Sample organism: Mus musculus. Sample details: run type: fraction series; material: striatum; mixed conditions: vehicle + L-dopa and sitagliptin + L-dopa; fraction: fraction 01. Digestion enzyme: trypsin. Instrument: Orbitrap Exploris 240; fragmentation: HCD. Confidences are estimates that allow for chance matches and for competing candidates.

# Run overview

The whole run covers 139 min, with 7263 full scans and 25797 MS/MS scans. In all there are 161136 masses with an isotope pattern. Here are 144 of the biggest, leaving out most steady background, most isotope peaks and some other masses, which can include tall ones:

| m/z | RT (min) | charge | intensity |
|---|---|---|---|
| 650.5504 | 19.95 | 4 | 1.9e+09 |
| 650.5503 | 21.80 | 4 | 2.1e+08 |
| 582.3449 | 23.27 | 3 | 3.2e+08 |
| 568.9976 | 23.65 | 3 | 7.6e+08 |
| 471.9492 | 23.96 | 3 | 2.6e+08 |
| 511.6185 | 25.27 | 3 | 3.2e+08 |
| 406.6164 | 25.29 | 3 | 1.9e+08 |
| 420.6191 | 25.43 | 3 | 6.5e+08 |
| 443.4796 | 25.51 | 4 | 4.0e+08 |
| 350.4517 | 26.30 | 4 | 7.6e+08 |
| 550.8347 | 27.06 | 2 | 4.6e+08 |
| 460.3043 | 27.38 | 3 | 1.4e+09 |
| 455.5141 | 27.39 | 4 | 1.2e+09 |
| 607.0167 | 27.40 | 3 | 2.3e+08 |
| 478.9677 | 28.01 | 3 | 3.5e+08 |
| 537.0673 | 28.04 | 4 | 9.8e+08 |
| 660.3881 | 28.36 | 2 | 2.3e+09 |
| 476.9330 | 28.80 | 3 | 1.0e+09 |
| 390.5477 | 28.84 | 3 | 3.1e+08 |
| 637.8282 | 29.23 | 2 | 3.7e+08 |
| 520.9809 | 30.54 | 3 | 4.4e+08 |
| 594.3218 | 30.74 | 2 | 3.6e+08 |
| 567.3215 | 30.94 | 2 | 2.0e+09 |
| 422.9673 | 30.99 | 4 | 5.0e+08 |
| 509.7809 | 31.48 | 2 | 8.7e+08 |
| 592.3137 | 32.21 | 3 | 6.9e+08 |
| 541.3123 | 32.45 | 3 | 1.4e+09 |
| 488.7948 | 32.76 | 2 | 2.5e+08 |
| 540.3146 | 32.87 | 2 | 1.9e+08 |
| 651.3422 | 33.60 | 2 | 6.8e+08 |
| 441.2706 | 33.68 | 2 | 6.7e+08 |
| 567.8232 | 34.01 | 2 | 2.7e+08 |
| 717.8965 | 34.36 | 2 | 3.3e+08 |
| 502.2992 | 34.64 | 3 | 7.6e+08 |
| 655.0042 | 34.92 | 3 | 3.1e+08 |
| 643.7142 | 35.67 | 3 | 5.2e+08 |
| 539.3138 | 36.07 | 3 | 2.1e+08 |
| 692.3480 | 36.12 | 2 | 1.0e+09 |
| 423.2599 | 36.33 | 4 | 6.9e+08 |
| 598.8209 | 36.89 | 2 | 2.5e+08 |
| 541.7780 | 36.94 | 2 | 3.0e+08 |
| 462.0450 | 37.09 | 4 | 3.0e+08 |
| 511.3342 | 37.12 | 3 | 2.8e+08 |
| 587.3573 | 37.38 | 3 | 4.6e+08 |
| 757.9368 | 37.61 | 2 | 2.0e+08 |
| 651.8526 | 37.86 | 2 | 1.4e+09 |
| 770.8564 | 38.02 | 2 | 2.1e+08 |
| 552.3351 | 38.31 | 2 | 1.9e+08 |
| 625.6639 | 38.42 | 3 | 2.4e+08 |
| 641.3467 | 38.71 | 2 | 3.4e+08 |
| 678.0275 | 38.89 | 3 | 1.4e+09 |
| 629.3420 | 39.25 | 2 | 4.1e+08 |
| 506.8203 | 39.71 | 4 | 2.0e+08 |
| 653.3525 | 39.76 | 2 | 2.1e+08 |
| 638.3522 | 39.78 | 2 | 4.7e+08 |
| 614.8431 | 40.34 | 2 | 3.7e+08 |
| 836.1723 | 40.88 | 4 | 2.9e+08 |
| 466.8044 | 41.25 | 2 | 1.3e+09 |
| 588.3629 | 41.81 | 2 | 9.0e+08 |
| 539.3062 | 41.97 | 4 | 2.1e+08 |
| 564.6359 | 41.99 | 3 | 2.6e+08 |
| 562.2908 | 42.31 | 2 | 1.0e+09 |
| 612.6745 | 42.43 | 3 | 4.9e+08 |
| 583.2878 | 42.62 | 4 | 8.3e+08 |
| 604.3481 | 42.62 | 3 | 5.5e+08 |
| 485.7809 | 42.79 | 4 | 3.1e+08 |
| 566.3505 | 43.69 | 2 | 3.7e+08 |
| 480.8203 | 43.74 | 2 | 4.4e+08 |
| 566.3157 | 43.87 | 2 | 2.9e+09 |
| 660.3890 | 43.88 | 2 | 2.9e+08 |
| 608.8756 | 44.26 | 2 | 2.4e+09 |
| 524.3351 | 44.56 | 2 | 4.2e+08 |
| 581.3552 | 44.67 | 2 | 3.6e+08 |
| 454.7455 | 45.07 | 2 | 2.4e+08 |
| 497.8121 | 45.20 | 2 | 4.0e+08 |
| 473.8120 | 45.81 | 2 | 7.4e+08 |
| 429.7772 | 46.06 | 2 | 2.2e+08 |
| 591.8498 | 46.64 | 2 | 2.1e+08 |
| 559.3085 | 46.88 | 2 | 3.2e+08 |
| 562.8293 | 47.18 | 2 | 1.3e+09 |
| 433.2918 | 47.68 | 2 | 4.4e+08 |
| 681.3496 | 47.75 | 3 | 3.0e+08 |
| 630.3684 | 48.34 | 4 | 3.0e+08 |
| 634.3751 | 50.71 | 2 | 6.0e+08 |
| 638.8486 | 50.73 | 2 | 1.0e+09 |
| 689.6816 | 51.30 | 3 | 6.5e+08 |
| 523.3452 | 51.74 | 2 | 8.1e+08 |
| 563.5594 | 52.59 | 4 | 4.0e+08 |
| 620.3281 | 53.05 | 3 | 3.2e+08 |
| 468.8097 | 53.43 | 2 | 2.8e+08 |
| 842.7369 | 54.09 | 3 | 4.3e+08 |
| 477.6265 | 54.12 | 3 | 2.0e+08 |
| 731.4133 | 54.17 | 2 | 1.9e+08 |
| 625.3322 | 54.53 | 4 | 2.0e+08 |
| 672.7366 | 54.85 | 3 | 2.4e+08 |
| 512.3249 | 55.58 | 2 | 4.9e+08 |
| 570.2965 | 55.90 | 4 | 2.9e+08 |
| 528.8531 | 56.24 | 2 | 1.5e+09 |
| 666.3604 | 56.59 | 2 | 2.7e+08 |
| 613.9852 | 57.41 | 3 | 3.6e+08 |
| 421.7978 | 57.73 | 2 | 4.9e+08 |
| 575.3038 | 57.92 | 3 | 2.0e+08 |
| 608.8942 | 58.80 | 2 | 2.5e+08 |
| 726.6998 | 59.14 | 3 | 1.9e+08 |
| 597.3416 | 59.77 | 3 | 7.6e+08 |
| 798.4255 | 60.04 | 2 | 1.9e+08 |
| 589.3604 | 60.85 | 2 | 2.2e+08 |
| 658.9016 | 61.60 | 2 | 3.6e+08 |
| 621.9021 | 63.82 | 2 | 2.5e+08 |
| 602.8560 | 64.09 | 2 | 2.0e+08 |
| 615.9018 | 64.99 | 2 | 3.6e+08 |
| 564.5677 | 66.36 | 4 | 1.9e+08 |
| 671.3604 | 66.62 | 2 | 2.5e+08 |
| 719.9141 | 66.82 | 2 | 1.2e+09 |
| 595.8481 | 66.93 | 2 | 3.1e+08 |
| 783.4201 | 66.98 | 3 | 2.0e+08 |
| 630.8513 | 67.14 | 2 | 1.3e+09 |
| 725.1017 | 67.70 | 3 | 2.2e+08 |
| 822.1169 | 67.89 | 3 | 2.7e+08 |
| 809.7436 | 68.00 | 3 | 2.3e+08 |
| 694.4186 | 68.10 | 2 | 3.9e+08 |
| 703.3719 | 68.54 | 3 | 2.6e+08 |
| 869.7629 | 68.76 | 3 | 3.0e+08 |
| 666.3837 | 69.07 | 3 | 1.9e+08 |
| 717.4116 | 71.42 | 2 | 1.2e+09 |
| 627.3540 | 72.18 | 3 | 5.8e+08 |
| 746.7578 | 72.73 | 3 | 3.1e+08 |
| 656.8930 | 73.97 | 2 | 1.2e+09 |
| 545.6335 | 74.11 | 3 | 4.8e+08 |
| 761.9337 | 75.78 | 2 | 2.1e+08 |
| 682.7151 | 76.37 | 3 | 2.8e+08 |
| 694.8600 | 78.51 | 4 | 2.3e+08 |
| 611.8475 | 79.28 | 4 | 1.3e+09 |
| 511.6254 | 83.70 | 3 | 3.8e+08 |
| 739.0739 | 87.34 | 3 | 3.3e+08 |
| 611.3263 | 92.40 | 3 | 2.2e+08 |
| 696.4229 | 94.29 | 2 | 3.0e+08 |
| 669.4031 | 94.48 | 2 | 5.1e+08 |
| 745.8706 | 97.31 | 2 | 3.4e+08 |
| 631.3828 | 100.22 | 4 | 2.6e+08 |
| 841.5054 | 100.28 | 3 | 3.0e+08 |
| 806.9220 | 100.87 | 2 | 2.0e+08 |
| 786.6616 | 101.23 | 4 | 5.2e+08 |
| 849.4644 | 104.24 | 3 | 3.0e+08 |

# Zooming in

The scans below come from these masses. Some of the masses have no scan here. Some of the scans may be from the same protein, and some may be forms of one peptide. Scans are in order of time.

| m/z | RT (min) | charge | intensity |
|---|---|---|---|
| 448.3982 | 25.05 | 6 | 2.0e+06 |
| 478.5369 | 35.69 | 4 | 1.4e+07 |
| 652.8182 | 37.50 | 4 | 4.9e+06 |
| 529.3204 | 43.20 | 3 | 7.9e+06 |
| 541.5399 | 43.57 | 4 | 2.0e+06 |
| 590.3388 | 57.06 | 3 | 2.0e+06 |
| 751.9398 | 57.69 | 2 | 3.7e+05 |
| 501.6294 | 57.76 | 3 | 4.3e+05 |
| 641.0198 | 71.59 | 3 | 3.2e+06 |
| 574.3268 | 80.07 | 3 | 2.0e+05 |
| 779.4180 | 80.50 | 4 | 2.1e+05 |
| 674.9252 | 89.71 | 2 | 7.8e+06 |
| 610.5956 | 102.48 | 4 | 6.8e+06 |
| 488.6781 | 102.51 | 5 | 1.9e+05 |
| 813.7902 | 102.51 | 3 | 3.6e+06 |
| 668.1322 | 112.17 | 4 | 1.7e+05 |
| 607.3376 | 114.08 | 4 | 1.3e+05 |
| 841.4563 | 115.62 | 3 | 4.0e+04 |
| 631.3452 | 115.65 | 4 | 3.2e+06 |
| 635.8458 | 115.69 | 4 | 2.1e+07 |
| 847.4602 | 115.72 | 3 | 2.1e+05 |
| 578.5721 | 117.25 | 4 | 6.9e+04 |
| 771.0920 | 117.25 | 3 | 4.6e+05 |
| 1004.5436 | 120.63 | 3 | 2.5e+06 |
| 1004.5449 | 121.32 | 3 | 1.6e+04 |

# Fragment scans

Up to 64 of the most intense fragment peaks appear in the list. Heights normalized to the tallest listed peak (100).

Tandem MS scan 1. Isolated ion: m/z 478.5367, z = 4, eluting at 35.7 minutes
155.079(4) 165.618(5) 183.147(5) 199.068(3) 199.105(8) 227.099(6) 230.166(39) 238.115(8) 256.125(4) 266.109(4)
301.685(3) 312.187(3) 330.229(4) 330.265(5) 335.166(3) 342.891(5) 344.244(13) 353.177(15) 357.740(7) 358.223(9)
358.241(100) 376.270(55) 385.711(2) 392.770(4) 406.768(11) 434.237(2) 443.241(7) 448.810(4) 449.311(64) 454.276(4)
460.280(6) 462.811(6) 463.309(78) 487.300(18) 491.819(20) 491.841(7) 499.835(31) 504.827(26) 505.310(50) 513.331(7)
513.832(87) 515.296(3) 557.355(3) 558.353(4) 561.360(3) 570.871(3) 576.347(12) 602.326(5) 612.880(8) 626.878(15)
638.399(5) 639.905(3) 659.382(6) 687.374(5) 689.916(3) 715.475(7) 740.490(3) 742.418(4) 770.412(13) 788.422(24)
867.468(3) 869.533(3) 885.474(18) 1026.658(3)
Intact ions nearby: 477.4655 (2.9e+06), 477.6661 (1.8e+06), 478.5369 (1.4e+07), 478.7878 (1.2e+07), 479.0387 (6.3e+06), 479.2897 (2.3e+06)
Peptide call: no reliable match

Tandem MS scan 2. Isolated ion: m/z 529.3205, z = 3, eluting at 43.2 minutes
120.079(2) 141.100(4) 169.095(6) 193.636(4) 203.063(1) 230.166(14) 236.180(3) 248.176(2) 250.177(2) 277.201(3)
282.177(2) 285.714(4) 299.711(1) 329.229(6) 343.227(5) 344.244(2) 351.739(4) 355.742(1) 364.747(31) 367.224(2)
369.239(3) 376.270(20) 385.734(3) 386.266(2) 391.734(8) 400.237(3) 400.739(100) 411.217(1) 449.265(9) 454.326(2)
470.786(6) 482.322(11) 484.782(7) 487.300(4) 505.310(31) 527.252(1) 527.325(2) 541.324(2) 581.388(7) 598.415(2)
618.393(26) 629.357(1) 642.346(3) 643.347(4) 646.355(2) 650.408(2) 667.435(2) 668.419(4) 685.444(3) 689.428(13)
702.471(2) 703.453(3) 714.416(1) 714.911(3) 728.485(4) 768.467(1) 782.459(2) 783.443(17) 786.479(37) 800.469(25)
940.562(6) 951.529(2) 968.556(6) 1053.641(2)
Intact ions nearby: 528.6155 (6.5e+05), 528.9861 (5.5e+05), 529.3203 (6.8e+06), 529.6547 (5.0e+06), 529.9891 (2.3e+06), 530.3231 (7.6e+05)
Peptide call: (tmt)-RLVSDPALEK(tmt) (0.99)
Matched peaks: b5 2+ (400.739), y5 (786.479), y2 (505.310), y3 (618.393), b5 (800.469), y1 (376.270), b5-NH3 (783.443), tag ion (230.166), y4 (689.428), b2-NH3 (482.322), b6 2+ (449.265), b5-H2O 2+ (391.734), b3-NH3 (581.388), b7 2+ (484.782), a7 (940.562), b7 (968.556), int PA (169.095), b4 2+ (343.227), int PA-CO (141.100), b1 2+ (193.636), y2-H2O (487.300), b4-NH3 (668.419), b4 (685.444), b1 (386.266), b5-H2O (782.459), int PAL (282.177), b7-NH3 (951.529), b4-H2O (667.435), b2 2+ (250.177), b3 (598.415), b8 2+ (541.324), int SD (203.063), y5-H2O (768.467), b3 2+ (299.711), int PALE (411.217)

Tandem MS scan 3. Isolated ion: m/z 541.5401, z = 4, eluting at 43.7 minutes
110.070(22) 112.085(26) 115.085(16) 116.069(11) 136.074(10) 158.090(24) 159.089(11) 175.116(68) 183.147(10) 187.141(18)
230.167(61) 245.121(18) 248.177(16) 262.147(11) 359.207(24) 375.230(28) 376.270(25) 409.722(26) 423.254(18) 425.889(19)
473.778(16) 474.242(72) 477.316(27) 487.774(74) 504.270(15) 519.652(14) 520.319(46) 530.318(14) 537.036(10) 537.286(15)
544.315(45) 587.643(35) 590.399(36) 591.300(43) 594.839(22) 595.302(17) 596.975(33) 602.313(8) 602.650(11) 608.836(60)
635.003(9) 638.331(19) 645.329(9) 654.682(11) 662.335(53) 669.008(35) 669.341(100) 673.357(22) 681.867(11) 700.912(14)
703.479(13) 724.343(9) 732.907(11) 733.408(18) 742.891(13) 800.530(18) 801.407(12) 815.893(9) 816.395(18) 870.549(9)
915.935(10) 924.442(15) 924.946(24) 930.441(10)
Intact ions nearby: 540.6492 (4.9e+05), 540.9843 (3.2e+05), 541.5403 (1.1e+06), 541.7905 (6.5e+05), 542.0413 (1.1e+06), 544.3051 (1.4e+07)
Peptide call: (tmt)-EK(tmt)EELEERASELSR (0.99)
Matched peaks: b4 2+ (487.774), y8 2+ (474.242), y1 (175.116), tag ion (230.167), b6 2+ (608.836), y6 (662.335), b5 2+ (544.315), y5 (591.300), b11 3+ (596.975), y3 (375.230), y7 2+ (409.722), R-NH3 immonium (112.085), y1-NH3 (158.090), b1 (359.207), b7 2+ (673.357), y2-NH3 (245.121), b3 2+ (423.254), y10 2+ (595.302), precursor-NH3 4+ (537.286), y4 (504.270), b8-NH3 2+ (742.891), y7-NH3 (801.407), y13 3+ M+1 (602.650), y2 (262.147), precursor-H2O 4+ (537.036), y8-NH3 (930.441), y12 2+ (724.343), y13 3+ (602.313)

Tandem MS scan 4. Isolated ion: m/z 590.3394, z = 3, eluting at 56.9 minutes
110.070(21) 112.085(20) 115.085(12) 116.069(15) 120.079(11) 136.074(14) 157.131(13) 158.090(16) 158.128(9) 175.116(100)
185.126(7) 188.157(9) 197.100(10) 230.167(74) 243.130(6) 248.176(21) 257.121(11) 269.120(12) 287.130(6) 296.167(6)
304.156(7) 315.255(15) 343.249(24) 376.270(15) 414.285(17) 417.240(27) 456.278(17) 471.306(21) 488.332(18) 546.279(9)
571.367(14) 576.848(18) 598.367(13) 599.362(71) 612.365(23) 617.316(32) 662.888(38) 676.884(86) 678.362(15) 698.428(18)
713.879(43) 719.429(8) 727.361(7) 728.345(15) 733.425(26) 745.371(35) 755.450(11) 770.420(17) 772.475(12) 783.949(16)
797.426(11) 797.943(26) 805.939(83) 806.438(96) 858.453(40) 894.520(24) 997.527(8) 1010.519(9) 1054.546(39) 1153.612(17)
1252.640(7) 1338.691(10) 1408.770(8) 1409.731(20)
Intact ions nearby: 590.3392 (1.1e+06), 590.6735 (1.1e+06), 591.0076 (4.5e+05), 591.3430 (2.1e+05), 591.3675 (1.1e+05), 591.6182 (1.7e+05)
Peptide call: (tmt)-IAGQVGRLQAELER (0.99)
Matched peaks: y1 (175.116), b11 2+ (676.884), tag ion (230.167), b4 (599.362), y13 2+ (713.879), y7 (858.453), y9-NH3 (1054.546), y6 (745.371), y5 (617.316), y3 (417.240), b12 2+ (733.425), b13 2+ (797.943), b1 (343.249), b7-NH3 (894.520), b10 2+ (612.365), b3 (471.306), y13-NH3 (1409.731), R-NH3 immonium (112.085), b9 2+ (576.848), b5 (698.428), y10-NH3 (1153.612), b7 2+ (456.278), b2 (414.285), y1-NH3 (158.090), y6-NH3 (728.345), y12 2+ (678.362), a1 (315.255), a4 (571.367), b6 (755.450), int AGQ (257.121), y12-NH3 (1338.691), y4 (546.279), y8-NH3 (997.527), y2 (304.156), y6-H2O (727.361), y2-NH3 (287.130), int EL (243.130)

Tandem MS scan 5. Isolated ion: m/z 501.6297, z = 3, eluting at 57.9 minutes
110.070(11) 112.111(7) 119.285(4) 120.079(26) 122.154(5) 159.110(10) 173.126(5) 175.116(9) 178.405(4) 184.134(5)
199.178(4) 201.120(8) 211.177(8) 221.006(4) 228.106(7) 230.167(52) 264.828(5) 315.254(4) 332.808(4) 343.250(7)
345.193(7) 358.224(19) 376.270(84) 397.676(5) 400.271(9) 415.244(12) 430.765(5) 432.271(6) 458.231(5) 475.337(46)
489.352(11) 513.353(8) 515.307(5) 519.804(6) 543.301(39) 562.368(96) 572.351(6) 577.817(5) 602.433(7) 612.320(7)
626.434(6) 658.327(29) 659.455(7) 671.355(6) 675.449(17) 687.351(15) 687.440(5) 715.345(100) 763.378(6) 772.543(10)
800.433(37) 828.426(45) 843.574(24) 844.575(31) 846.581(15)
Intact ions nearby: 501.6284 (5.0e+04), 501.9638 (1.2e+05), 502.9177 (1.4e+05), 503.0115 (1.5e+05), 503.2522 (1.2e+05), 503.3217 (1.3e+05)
Peptide call: (tmt)-QGQDGLLSVK(tmt) (0.99)
Matched peaks: b5 (715.345), y3 (562.368), y1 (376.270), tag ion (230.167), y2 (475.337), b6 (828.426), b3 (543.301), a6 (800.433), b4 (658.327), b1 (358.224), y4 (675.449), a5 (687.351), b2 (415.244), int LS (201.120), a3 (515.307), int LS-CO (173.126)

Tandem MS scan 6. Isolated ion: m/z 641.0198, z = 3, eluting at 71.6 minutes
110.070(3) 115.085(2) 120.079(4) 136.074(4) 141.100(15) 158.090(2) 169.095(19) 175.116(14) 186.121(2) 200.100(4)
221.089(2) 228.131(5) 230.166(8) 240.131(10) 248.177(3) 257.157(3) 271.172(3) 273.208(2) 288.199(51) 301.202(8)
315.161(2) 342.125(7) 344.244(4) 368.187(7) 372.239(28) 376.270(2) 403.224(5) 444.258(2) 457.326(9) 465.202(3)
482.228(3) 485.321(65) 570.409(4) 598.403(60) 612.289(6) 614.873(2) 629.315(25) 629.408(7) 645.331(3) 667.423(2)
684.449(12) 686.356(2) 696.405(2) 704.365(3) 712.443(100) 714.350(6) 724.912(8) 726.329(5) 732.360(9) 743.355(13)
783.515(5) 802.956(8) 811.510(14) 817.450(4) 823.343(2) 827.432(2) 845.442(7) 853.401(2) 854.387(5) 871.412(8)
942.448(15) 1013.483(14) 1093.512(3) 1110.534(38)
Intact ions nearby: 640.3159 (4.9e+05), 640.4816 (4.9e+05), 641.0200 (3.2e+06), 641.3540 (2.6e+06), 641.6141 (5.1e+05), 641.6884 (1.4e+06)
Peptide call: (tmt)-AAILNVPAAQNPEDLR (0.99)
Matched peaks: b5 (712.443), b3 (485.321), b4 (598.403), y2 (288.199), y10 (1110.534), b2 (372.239), y5 (629.315), int PA (169.095), y8 (942.448), int PA-CO (141.100), b6 (811.510), y1 (175.116), y9 (1013.483), y6 (743.355), a5 (684.449), int PAA (240.131), a3 (457.326), tag ion (230.166), b1 (301.202), y7 (871.412), int PAAQ (368.187), int PED (342.125), y5-NH3 (612.289), y6-NH3 (726.329), a6 (783.515), y3 (403.224), y7-NH3 (854.387), int LN (228.131), a4 (570.409), a2 (344.244), int AQ (200.100), y2-NH3 (271.172), int PAAQN (482.228), y10-NH3 (1093.512), a1 (273.208), y1-NH3 (158.090), y7-H2O (853.401), y5 2+ (315.161)

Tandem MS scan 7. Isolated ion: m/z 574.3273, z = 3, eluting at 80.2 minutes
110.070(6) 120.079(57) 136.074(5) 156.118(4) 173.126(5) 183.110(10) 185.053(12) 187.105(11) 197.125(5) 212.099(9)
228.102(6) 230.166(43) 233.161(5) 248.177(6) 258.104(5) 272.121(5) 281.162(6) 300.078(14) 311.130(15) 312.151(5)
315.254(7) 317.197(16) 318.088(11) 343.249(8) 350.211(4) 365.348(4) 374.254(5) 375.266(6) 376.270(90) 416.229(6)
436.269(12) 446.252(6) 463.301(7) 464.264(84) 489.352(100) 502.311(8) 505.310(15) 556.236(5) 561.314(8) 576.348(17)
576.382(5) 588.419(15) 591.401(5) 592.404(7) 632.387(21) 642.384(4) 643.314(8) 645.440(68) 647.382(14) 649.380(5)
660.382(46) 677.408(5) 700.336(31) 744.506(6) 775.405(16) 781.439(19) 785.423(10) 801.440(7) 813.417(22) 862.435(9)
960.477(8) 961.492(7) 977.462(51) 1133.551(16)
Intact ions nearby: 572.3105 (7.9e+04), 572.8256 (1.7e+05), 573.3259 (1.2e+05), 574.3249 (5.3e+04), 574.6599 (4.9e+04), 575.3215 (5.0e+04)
Peptide call: (tmt)-SFPVN(deam)SDVGVLK(tmt) (0.99)
Matched peaks: y2 (489.352), y1 (376.270), b2 (464.264), y4 (645.440), F immonium (120.079), b7 (977.462), b4 (660.382), tag ion (230.166), a4 (632.387), b1 (317.197), b9 (1133.551), b5 (775.405), y3 (588.419), int N(deam)SD-H2O (300.078), a2 (436.269), int N(deam)SD (318.088), b6 (862.435), b3 (561.314), y5 (744.506), b2-H2O (446.252), int PV (197.125), int DVG (272.121), int PVN(deam) (312.151)

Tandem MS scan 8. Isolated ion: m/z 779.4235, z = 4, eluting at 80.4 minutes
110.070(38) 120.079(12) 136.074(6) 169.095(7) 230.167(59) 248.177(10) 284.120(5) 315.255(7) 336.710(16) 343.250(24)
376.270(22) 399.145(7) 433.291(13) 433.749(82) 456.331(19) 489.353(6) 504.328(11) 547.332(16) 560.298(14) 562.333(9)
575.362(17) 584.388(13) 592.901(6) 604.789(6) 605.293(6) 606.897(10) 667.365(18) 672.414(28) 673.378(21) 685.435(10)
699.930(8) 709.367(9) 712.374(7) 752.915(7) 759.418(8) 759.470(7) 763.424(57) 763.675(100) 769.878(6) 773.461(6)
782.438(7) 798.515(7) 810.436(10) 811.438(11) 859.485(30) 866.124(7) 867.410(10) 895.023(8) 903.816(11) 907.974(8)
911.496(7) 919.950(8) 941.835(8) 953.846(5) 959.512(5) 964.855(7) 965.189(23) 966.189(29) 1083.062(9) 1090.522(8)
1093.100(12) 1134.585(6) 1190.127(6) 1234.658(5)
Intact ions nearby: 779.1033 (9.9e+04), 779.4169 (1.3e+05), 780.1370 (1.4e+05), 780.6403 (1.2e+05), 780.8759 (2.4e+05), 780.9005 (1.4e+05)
Peptide call: (tmt)-LLQTIGK(tmt)GEFGDVM(ox)LGDYRGNK(tmt) (0.99)
Matched peaks: precursor-CH4SO 4+ M+1 (763.675), y5 2+ (433.749), tag ion (230.167), precursor-CH4SO 4+ (763.424), b12 2+ (859.485), b1 (343.250), y1 (376.270), b2 (456.331), y3 (547.332), b3 (584.388), F immonium (120.079), b4 (685.435), b7 2+ (606.897), b9 2+ (699.930), a1 (315.255), b5 (798.515), b10 2+ (773.461), Y immonium (136.074), y8-NH3 (1134.585), y9-CH4SO (1234.658)

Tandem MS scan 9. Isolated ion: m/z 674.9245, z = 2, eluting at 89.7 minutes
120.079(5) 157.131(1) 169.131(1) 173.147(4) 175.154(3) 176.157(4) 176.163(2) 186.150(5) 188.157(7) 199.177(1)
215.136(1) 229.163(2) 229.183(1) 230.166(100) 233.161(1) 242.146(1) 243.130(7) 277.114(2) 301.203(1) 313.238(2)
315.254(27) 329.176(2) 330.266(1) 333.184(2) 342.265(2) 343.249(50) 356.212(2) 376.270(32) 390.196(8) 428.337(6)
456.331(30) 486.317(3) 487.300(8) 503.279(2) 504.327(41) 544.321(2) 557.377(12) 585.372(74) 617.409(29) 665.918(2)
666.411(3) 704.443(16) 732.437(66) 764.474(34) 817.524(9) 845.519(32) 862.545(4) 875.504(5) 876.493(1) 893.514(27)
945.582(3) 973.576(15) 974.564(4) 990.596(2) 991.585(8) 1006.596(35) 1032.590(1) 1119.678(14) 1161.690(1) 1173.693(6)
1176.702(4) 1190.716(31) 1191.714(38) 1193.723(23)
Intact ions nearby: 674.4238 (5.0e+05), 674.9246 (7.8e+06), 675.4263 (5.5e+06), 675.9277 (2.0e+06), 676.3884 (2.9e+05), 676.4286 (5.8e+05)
Peptide call: (tmt)-LLEFIQK(tmt) (0.99)
Matched peaks: tag ion (230.166), b3 (585.372), b4 (732.437), b1 (343.249), y2 (504.327), y6 (1006.596), y4 (764.474), b5 (845.519), y1 (376.270), b2 (456.331), y3 (617.409), a1 (315.254), y5 (893.514), a4 (704.443), b6 (973.576), a3 (557.377), a5 (817.524), y2-NH3 (487.300), int LEF (390.196), int LE (243.130), a2 (428.337), F immonium (120.079), y5-H2O (875.504), y2-H2O (486.317), a6 (945.582), precursor-NH3 2+ (666.411), precursor-H2O 2+ (665.918), int LEFI (503.279), int EF (277.114), int IQ (242.146), int LE-CO (215.136), y5-NH3 (876.493)

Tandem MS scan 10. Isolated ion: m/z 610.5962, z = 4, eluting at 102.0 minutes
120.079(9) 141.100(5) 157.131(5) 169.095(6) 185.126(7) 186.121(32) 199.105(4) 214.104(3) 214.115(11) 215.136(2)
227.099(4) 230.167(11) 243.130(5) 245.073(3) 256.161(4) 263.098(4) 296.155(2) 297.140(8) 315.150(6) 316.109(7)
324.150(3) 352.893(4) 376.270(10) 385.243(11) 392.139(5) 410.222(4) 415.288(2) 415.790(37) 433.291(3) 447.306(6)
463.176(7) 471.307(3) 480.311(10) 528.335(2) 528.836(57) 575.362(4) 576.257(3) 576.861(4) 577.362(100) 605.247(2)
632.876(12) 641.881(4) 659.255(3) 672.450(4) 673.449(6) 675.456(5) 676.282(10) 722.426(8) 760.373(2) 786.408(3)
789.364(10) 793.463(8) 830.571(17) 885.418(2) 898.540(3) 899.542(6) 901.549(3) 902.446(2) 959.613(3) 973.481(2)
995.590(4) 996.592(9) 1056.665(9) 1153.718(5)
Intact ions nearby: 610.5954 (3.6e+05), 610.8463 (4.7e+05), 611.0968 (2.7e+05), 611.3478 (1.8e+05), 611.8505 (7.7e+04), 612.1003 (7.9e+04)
Peptide call: NVFDEAILAALEPPEPK(tmt)K(tmt) (0.99)
Matched peaks: y6 2+ (577.362), y5 2+ (528.836), y3 2+ (415.790), a2 (186.121), y3 (830.571), y7-H2O 2+ (632.876), y6 3+ (385.243), b2 (214.115), tag ion (230.167), b6 (676.282), y1 (376.270), b7 (789.364), y4 2+ (480.311), F immonium (120.079), y5 (1056.665), int AI (185.126), int DEA (316.109), int FDEA (463.176), y6 (1153.718), int AI-CO (157.131), int FDE (392.139), int LE (243.130), int EP-CO (199.105), int EP (227.099), int FD (263.098), int LAA (256.161), y7 2+ (641.881), y5 3+ (352.893), y4-H2O 2+ (471.307), int EPP (324.150), int DE (245.073), y4 (959.613), b6-NH3 (659.255), b9 (973.481), int LE-CO (215.136), b8-NH3 (885.418), b5 (605.247), b8 (902.446)

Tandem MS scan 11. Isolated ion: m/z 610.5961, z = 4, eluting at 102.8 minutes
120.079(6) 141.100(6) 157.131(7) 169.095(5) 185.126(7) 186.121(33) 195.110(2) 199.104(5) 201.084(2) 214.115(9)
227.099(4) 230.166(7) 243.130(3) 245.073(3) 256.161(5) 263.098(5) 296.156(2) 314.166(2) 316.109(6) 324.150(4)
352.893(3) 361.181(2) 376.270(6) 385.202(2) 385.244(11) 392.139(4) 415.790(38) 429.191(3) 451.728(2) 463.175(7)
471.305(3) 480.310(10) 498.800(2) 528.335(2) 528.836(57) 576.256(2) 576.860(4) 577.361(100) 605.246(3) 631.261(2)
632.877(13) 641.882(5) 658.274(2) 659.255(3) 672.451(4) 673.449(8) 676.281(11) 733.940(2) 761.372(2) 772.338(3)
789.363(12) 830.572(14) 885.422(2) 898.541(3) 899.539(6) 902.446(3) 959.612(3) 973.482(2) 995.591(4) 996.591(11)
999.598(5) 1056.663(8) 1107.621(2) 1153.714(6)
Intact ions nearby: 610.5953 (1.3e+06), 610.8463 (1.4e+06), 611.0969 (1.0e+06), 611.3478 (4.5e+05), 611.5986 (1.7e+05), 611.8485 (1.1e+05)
The same precursor as scan 10. Recurring here: scan 10's y4 2+, y5, y5 2+, y5 3+, y6, y6 2+, y6 3+ and y7 2+.
Peptide call: NVFDEAILAALEPPEPK(tmt)K(tmt) (0.99)
Matched peaks: y6 2+ (577.361), y5 2+ (528.836), y3 2+ (415.790), a2 (186.121), y3 (830.572), y7-H2O 2+ (632.877), b7 (789.363), y6 3+ (385.244), b6 (676.281), y4 2+ (480.310), b2 (214.115), y5 (1056.663), int AI-CO (157.131), int AI (185.126), int FDEA (463.175), tag ion (230.166), y1 (376.270), int DEA (316.109), y6 (1153.714), F immonium (120.079), int EP-CO (199.104), int LAA (256.161), int FD (263.098), y7 2+ (641.882), int EPP (324.150), int EP (227.099), int FDE (392.139), b6-NH3 (659.255), y4-H2O 2+ (471.305), int LE (243.130), b7-NH3 (772.338), y4 (959.612), b8 (902.446), int DEAI (429.191), b5 (605.246), int DE (245.073), y5 3+ (352.893), int EAI (314.166), b3 (361.181), y9 2+ (733.940), int EA (201.084), b9 (973.482), int PP (195.110), a7 (761.372), int AALE (385.202), b6-H2O (658.274), b8-NH3 (885.422), int EAI-H2O (296.156)

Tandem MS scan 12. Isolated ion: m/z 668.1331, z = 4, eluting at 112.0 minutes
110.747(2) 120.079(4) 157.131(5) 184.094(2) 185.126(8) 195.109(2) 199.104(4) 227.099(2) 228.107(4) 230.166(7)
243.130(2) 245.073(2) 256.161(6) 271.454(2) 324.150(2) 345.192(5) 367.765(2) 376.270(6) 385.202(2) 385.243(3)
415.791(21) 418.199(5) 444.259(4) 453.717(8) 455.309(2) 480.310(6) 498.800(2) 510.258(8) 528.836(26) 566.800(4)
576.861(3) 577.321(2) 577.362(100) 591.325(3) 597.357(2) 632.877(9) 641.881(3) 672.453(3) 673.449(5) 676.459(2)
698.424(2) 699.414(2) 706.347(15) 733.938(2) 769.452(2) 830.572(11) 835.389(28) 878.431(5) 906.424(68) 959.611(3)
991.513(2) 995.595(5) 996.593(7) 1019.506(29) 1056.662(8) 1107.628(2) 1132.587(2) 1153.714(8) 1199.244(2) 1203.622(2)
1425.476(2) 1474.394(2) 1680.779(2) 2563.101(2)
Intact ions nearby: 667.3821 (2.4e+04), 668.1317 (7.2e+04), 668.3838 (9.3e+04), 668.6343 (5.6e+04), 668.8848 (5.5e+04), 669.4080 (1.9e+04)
Compared with scan 10, this peptide measures about 230.15 Da heavier. Shared peaks include that scan's y4, y4 2+, y5, y5 2+, y6, y6 2+, y6 3+ and y7 2+. Moved by the same mass: that scan's b2 to 444.259, b5 to 835.389, b6 to 906.424, b7 to 1019.506, b8 to 1132.587.
Peptide call: (tmt)-N(deam)VFDEAILAALEPPEPK(tmt)K(tmt) (0.99)
Matched peaks: y6 2+ (577.362), b6 (906.424), b7 (1019.506), b5 (835.389), y5 2+ (528.836), y3 2+ (415.791), b4 (706.347), y3 (830.572), y7-H2O 2+ (632.877), int AI (185.126), y5 (1056.662), y6 (1153.714), tag ion (230.166), y1 (376.270), int LAA (256.161), y4 2+ (480.310), int AI-CO (157.131), a6 (878.431), b1 (345.192), F immonium (120.079), int EP-CO (199.104), b2 (444.259), y6 3+ (385.243), b3 (591.325), y4 (959.611), y7 2+ (641.881), int EP (227.099), a7 (991.513), y8 2+ (698.424), b8 (1132.587), y10 2+ (769.452), int LE (243.130), int EPP (324.150), int PK(tmt) (455.309), y9 2+ (733.938), int DE (245.073), int AALE (385.202), int PP (195.109), b9 (1203.622)

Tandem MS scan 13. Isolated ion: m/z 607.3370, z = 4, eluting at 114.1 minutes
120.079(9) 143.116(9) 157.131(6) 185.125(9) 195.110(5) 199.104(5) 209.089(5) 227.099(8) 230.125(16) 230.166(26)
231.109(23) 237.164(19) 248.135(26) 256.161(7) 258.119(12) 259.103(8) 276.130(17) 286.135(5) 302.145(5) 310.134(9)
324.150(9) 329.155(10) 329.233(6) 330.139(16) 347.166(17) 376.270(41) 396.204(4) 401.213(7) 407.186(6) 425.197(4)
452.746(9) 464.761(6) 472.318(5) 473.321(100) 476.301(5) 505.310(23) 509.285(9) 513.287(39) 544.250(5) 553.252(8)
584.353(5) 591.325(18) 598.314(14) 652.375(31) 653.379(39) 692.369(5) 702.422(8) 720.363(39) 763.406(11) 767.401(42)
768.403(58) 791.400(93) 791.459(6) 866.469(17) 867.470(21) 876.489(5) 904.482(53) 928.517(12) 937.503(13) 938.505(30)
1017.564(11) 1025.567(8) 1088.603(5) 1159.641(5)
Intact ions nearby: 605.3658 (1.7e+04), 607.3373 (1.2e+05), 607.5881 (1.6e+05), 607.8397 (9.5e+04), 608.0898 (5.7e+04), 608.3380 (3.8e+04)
Peptide call: (tmt)-VFDEAILAALEPPETQPK(tmt) (0.99)
Matched peaks: y2 (473.321), b5 (791.400), b6 (904.482), y1 (376.270), y7 2+ (513.287), b4 (720.363), tag ion (230.166), y2 2+ (237.164), b3 (591.325), y6 (928.517), b7 (1017.564), a5 (763.406), int AI (185.125), int EPP (324.150), F immonium (120.079), int PPETQ (553.252), y7 (1025.567), int EP (227.099), y4 (702.422), int LAA (256.161), y6 2+ (464.761), b1 (329.233), int AI-CO (157.131), b8 (1088.603), int PP (195.110), int EP-H2O (209.089), int EP-CO (199.104), y3-NH3 (584.353), a6 (876.489), b2 (476.301), b9 (1159.641), a4 (692.369), int PPET (425.197)

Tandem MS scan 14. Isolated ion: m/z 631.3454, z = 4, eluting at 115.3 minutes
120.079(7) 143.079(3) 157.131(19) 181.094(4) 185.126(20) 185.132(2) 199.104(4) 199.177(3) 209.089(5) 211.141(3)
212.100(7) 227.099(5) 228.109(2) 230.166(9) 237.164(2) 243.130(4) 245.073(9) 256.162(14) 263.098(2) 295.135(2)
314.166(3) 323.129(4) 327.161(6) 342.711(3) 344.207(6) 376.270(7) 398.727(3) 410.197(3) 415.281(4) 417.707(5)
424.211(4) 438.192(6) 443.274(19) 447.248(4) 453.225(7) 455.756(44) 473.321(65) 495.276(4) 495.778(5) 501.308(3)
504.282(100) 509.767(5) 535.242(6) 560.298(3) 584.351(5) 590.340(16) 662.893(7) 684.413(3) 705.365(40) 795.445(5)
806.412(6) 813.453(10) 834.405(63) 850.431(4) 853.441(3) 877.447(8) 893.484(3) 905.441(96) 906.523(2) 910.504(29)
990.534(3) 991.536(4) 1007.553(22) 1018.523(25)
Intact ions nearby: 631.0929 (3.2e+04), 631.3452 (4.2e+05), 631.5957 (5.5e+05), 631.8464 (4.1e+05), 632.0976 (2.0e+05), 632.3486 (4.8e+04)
Against scan 13, this peptide measures about 96.03 Da heavier. Recurring here: scan 13's y1, y2 and y2 2+.
Peptide call: (tmt)-NVFDEAILAALEPPET(-h2o)QPK(tmt) (0.85); or anything else (0.15)
Matched peaks: y7 2+ (504.282), b6 (905.441), y2 (473.321), b5 (834.405), y6 2+ (455.756), b4 (705.365), y6 (910.504), b7 (1018.523), y7 (1007.553), int AI (185.126), b2 (443.274), int AI-CO (157.131), b3 (590.340), int LAA (256.162), y5 (813.453), int DE (245.073), tag ion (230.166), a6 (877.447), y1 (376.270), F immonium (120.079), int T(-h2o)Q (212.100), b1 (344.207), int PPET(-h2o)Q (535.242), a5 (806.412), int PET(-h2o)Q (438.192), int EP-H2O (209.089), y7-H2O 2+ M+1 (495.778), y3-NH3 (584.351), int EP (227.099), y5-H2O (795.445), int LE (243.130), a2 (415.281), y7-H2O 2+ (495.276), int EP-CO (199.104), y4 (684.413), int EAI (314.166), y6-NH3 (893.484), int AA (143.079), y4 2+ (342.711), y7-NH3 (990.534), y2 2+ (237.164), int FD (263.098)

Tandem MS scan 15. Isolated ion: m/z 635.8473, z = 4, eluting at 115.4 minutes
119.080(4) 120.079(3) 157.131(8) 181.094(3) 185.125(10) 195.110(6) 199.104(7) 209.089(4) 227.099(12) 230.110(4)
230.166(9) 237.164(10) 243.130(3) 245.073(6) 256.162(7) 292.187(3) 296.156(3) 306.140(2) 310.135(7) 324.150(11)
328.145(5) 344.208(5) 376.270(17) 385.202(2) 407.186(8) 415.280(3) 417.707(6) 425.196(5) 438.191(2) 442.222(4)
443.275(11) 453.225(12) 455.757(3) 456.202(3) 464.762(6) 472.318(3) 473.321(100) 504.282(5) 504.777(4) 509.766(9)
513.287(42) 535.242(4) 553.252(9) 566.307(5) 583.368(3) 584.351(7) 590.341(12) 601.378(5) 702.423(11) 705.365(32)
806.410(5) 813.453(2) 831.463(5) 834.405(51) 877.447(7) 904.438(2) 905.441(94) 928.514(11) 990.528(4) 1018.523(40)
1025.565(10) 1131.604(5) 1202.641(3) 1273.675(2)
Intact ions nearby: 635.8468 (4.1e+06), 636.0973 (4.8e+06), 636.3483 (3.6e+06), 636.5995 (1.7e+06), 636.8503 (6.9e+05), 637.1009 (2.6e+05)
Compared with scan 14, the neutral mass is about 18.01 Da heavier. Recurring here: scan 14's b3, b4, b5, b6, b7, y1, y2 and y2 2+. Moved by the same mass, divided by the ion's charge: scan 14's y4 to 702.423, y5 to 831.463, y6 to 928.514, y6 2+ to 464.762, y7 to 1025.565.
Peptide call: (tmt)-NVFDEAILAALEPPETQPK(tmt) (0.99)
Matched peaks: y2 (473.321), b6 (905.441), b5 (834.405), y7 2+ (513.287), b7 (1018.523), b4 (705.365), y1 (376.270), b3 (590.341), int EP (227.099), b2 (443.275), int EPP (324.150), y6 (928.514), y4 (702.423), y2 2+ (237.164), int AI (185.125), y7 (1025.565), tag ion (230.166), int PPETQ (553.252), int AI-CO (157.131), a6 (877.447), int EP-CO (199.104), y3-NH3 (584.351), int LAA (256.162), int PET-H2O (310.135), y6 2+ (464.762), int PP (195.110), int DE (245.073), a5 (806.410), y3 (601.378), y7-H2O 2+ (504.282), int PET (328.145), int PPET (425.196), y5 (831.463), b1 (344.208), b8 (1131.604), int EP-H2O (209.089), int TQ (230.110), y7-NH3 2+ (504.777), a7 (990.528), int LE (243.130), b9 (1202.641), int PETQ (456.202), F immonium (120.079), y6-H2O 2+ (455.757), a2 (415.280), y3-H2O (583.368), b10 (1273.675), y5-H2O (813.453), int EPP-H2O (306.140), int AALE (385.202)

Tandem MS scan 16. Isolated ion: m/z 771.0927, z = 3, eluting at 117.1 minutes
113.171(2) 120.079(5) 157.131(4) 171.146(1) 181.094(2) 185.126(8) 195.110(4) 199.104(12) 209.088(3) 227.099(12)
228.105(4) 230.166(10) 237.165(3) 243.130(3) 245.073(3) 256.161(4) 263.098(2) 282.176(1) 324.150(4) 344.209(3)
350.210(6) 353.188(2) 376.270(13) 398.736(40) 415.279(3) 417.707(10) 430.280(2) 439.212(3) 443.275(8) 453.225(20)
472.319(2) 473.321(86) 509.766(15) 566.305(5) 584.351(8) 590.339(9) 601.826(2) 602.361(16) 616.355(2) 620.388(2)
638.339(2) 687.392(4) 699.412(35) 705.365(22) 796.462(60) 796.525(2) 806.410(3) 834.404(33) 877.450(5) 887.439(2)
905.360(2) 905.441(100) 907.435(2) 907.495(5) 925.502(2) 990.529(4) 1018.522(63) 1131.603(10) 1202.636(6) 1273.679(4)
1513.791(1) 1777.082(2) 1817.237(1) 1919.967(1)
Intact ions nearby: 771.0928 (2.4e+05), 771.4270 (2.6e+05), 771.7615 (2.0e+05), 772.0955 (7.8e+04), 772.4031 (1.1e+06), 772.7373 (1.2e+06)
Peptide call: (tmt)-NVFDEAILAALEPPEPK(tmt) (0.99)
Matched peaks: b6 (905.441), y2 (473.321), b7 (1018.522), y5 (796.462), y5 2+ (398.736), y4 (699.412), b5 (834.404), b4 (705.365), y3 (602.361), y1 (376.270), int EP-CO (199.104), int EP (227.099), tag ion (230.166), b8 (1131.603), b3 (590.339), int AI (185.126), y3-H2O (584.351), b2 (443.275), b9 (1202.636), y4 2+ (350.210), a6 (877.450), F immonium (120.079), y6-H2O (907.495), int AI-CO (157.131), int EPP (324.150), int PP (195.110), b10 (1273.679), a7 (990.529), int LAA (256.161), int DE (245.073), a5 (806.410), y2 2+ (237.165), int EP-H2O (209.088), a2 (415.279), b1 (344.209), int LE (243.130), y6 (925.502), int FD (263.098), b6-H2O (887.439)

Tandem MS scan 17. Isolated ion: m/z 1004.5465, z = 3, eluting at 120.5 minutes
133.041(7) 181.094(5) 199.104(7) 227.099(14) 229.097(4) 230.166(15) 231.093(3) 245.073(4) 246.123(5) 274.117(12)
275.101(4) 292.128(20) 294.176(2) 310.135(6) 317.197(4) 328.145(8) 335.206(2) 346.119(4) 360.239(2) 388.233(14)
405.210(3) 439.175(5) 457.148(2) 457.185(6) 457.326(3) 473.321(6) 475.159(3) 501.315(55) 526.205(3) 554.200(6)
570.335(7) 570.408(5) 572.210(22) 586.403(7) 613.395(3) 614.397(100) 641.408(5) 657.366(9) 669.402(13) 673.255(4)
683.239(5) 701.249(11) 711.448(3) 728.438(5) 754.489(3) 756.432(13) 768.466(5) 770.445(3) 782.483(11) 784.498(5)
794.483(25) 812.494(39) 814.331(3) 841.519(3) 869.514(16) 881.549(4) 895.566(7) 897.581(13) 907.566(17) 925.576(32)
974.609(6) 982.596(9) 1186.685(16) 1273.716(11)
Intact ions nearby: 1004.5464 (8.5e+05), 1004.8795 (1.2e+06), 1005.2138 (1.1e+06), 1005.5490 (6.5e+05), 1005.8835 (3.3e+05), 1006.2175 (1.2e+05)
Peptide call: (tmt)-SALLPTIPETEDEISPDK(tmt)VILC(cam)L (0.99)
Matched peaks: b4 (614.397), b3 (501.315), b6 (812.494), b7 (925.576), b6-H2O (794.483), int PETED (572.210), y2 (292.128), b7-H2O (907.566), y8 (1186.685), tag ion (230.166), b2 (388.233), int PE (227.099), int PDK(tmt)V (669.402), a7 (897.581), y2-H2O (274.117), int PDK(tmt)VI (782.483), int PETEDE (701.249), y9 (1273.716), int SPDK(tmt) (657.366), int PET (328.145), a4 (586.403), int PT (199.104), int PDK(tmt) (570.335), int PDK(tmt)VIL (895.566), C(cam) immonium (133.041), y6 (974.609), a3 (473.321), int PET-H2O (310.135), int PETE (457.185), int PT-H2O (181.094), a6 (784.498), int K(tmt)VI (570.408), int ED (245.073), int TED (346.119), b1 (317.197), int K(tmt)V (457.326), int ETED (475.159), b5 (711.448), int ET (231.093), y3 (405.210), a2 (360.239)

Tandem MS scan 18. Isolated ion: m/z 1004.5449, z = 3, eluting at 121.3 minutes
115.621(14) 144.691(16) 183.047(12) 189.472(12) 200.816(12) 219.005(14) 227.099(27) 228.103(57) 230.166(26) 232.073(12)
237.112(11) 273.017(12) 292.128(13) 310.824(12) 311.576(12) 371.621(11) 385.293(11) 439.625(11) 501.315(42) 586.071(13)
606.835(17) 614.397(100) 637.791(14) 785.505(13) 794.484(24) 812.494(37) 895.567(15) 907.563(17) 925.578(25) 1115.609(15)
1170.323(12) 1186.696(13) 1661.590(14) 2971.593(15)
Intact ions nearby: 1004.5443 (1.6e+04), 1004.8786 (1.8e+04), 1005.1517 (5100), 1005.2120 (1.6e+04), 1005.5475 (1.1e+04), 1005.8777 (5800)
The same precursor as scan 17. Recurring here: that scan's b3, b4, b6, b7, y2 and y8.
Peptide call: (tmt)-SALLPTIPETEDEISPDK(tmt)VILC(cam)L (0.90)
Matched peaks: b4 (614.397), b3 (501.315), b6 (812.494), tag ion (230.166), b7 (925.578), b6-H2O (794.484), b7-H2O (907.563), int PDK(tmt)VIL (895.567), y8 (1186.696), y2 (292.128)

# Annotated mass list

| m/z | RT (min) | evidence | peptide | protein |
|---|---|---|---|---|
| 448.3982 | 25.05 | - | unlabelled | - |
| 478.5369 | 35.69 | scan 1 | unlabelled | - |
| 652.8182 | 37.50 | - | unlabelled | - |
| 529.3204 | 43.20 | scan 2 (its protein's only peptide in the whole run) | (tmt)-RLVSDPALEK(tmt) | Glt1d1 (rests on one peptide) |
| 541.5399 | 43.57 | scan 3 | (tmt)-EK(tmt)EELEERASELSR | Fbxo41 |
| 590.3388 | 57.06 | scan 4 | (tmt)-IAGQVGRLQAELER | Fbxo41 |
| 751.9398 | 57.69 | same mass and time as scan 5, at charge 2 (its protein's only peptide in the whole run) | (tmt)-QGQDGLLSVK(tmt) | Erp29 (rests on one peptide) |
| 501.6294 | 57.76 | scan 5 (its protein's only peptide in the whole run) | (tmt)-QGQDGLLSVK(tmt) | Erp29 (rests on one peptide) |
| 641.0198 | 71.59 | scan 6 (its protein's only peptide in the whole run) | (tmt)-AAILNVPAAQNPEDLR | Nprl3 (rests on one peptide) |
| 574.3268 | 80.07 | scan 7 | (tmt)-SFPVN(deam)SDVGVLK(tmt) | Arcn1 |
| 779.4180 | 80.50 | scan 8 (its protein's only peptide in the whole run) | (tmt)-LLQTIGK(tmt)GEFGDVM(ox)LGDYRGNK(tmt) | Csk (rests on one peptide) |
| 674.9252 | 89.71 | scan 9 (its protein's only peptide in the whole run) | (tmt)-LLEFIQK(tmt) | Elp4 (rests on one peptide) |
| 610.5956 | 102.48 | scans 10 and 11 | NVFDEAILAALEPPEPK(tmt)K(tmt) | Cdc42 |
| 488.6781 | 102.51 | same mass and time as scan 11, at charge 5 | NVFDEAILAALEPPEPK(tmt)K(tmt) | Cdc42 |
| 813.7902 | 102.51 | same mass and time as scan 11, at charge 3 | NVFDEAILAALEPPEPK(tmt)K(tmt) | Cdc42 |
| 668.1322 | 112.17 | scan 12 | (tmt)-N(deam)VFDEAILAALEPPEPK(tmt)K(tmt) | Cdc42 |
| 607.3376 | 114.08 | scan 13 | (tmt)-VFDEAILAALEPPETQPK(tmt) | a variant or close relative of Cdc42 |
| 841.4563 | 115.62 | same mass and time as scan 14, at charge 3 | (tmt)-NVFDEAILAALEPPET(-h2o)QPK(tmt) | a variant or close relative of Cdc42 |
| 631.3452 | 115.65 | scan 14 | (tmt)-NVFDEAILAALEPPET(-h2o)QPK(tmt) | a variant or close relative of Cdc42 |
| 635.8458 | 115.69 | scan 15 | (tmt)-NVFDEAILAALEPPETQPK(tmt) | a variant or close relative of Cdc42 |
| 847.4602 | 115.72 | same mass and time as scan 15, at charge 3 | (tmt)-NVFDEAILAALEPPETQPK(tmt) | a variant or close relative of Cdc42 |
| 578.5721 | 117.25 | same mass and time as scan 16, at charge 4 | (tmt)-NVFDEAILAALEPPEPK(tmt) | Cdc42 |
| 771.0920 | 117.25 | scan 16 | (tmt)-NVFDEAILAALEPPEPK(tmt) | Cdc42 |
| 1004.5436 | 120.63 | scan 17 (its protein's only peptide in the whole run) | (tmt)-SALLPTIPETEDEISPDK(tmt)VILC(cam)L | Crbn (rests on one peptide) |
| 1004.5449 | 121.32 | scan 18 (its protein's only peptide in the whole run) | (tmt)-SALLPTIPETEDEISPDK(tmt)VILC(cam)L | Crbn (rests on one peptide) |

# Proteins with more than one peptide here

- Scans 3 and 4: 2 peptides of F-box only protein 41 (Fbxo41, Q6NS60). These scans cover residues 228-241 and 259-272 of its 873 residues.
- Scans 10, 11, 12, 13, 14, 15 and 16: 4 peptides of Cell division control protein 42 homolog (Cdc42, P60766) or of its close relatives.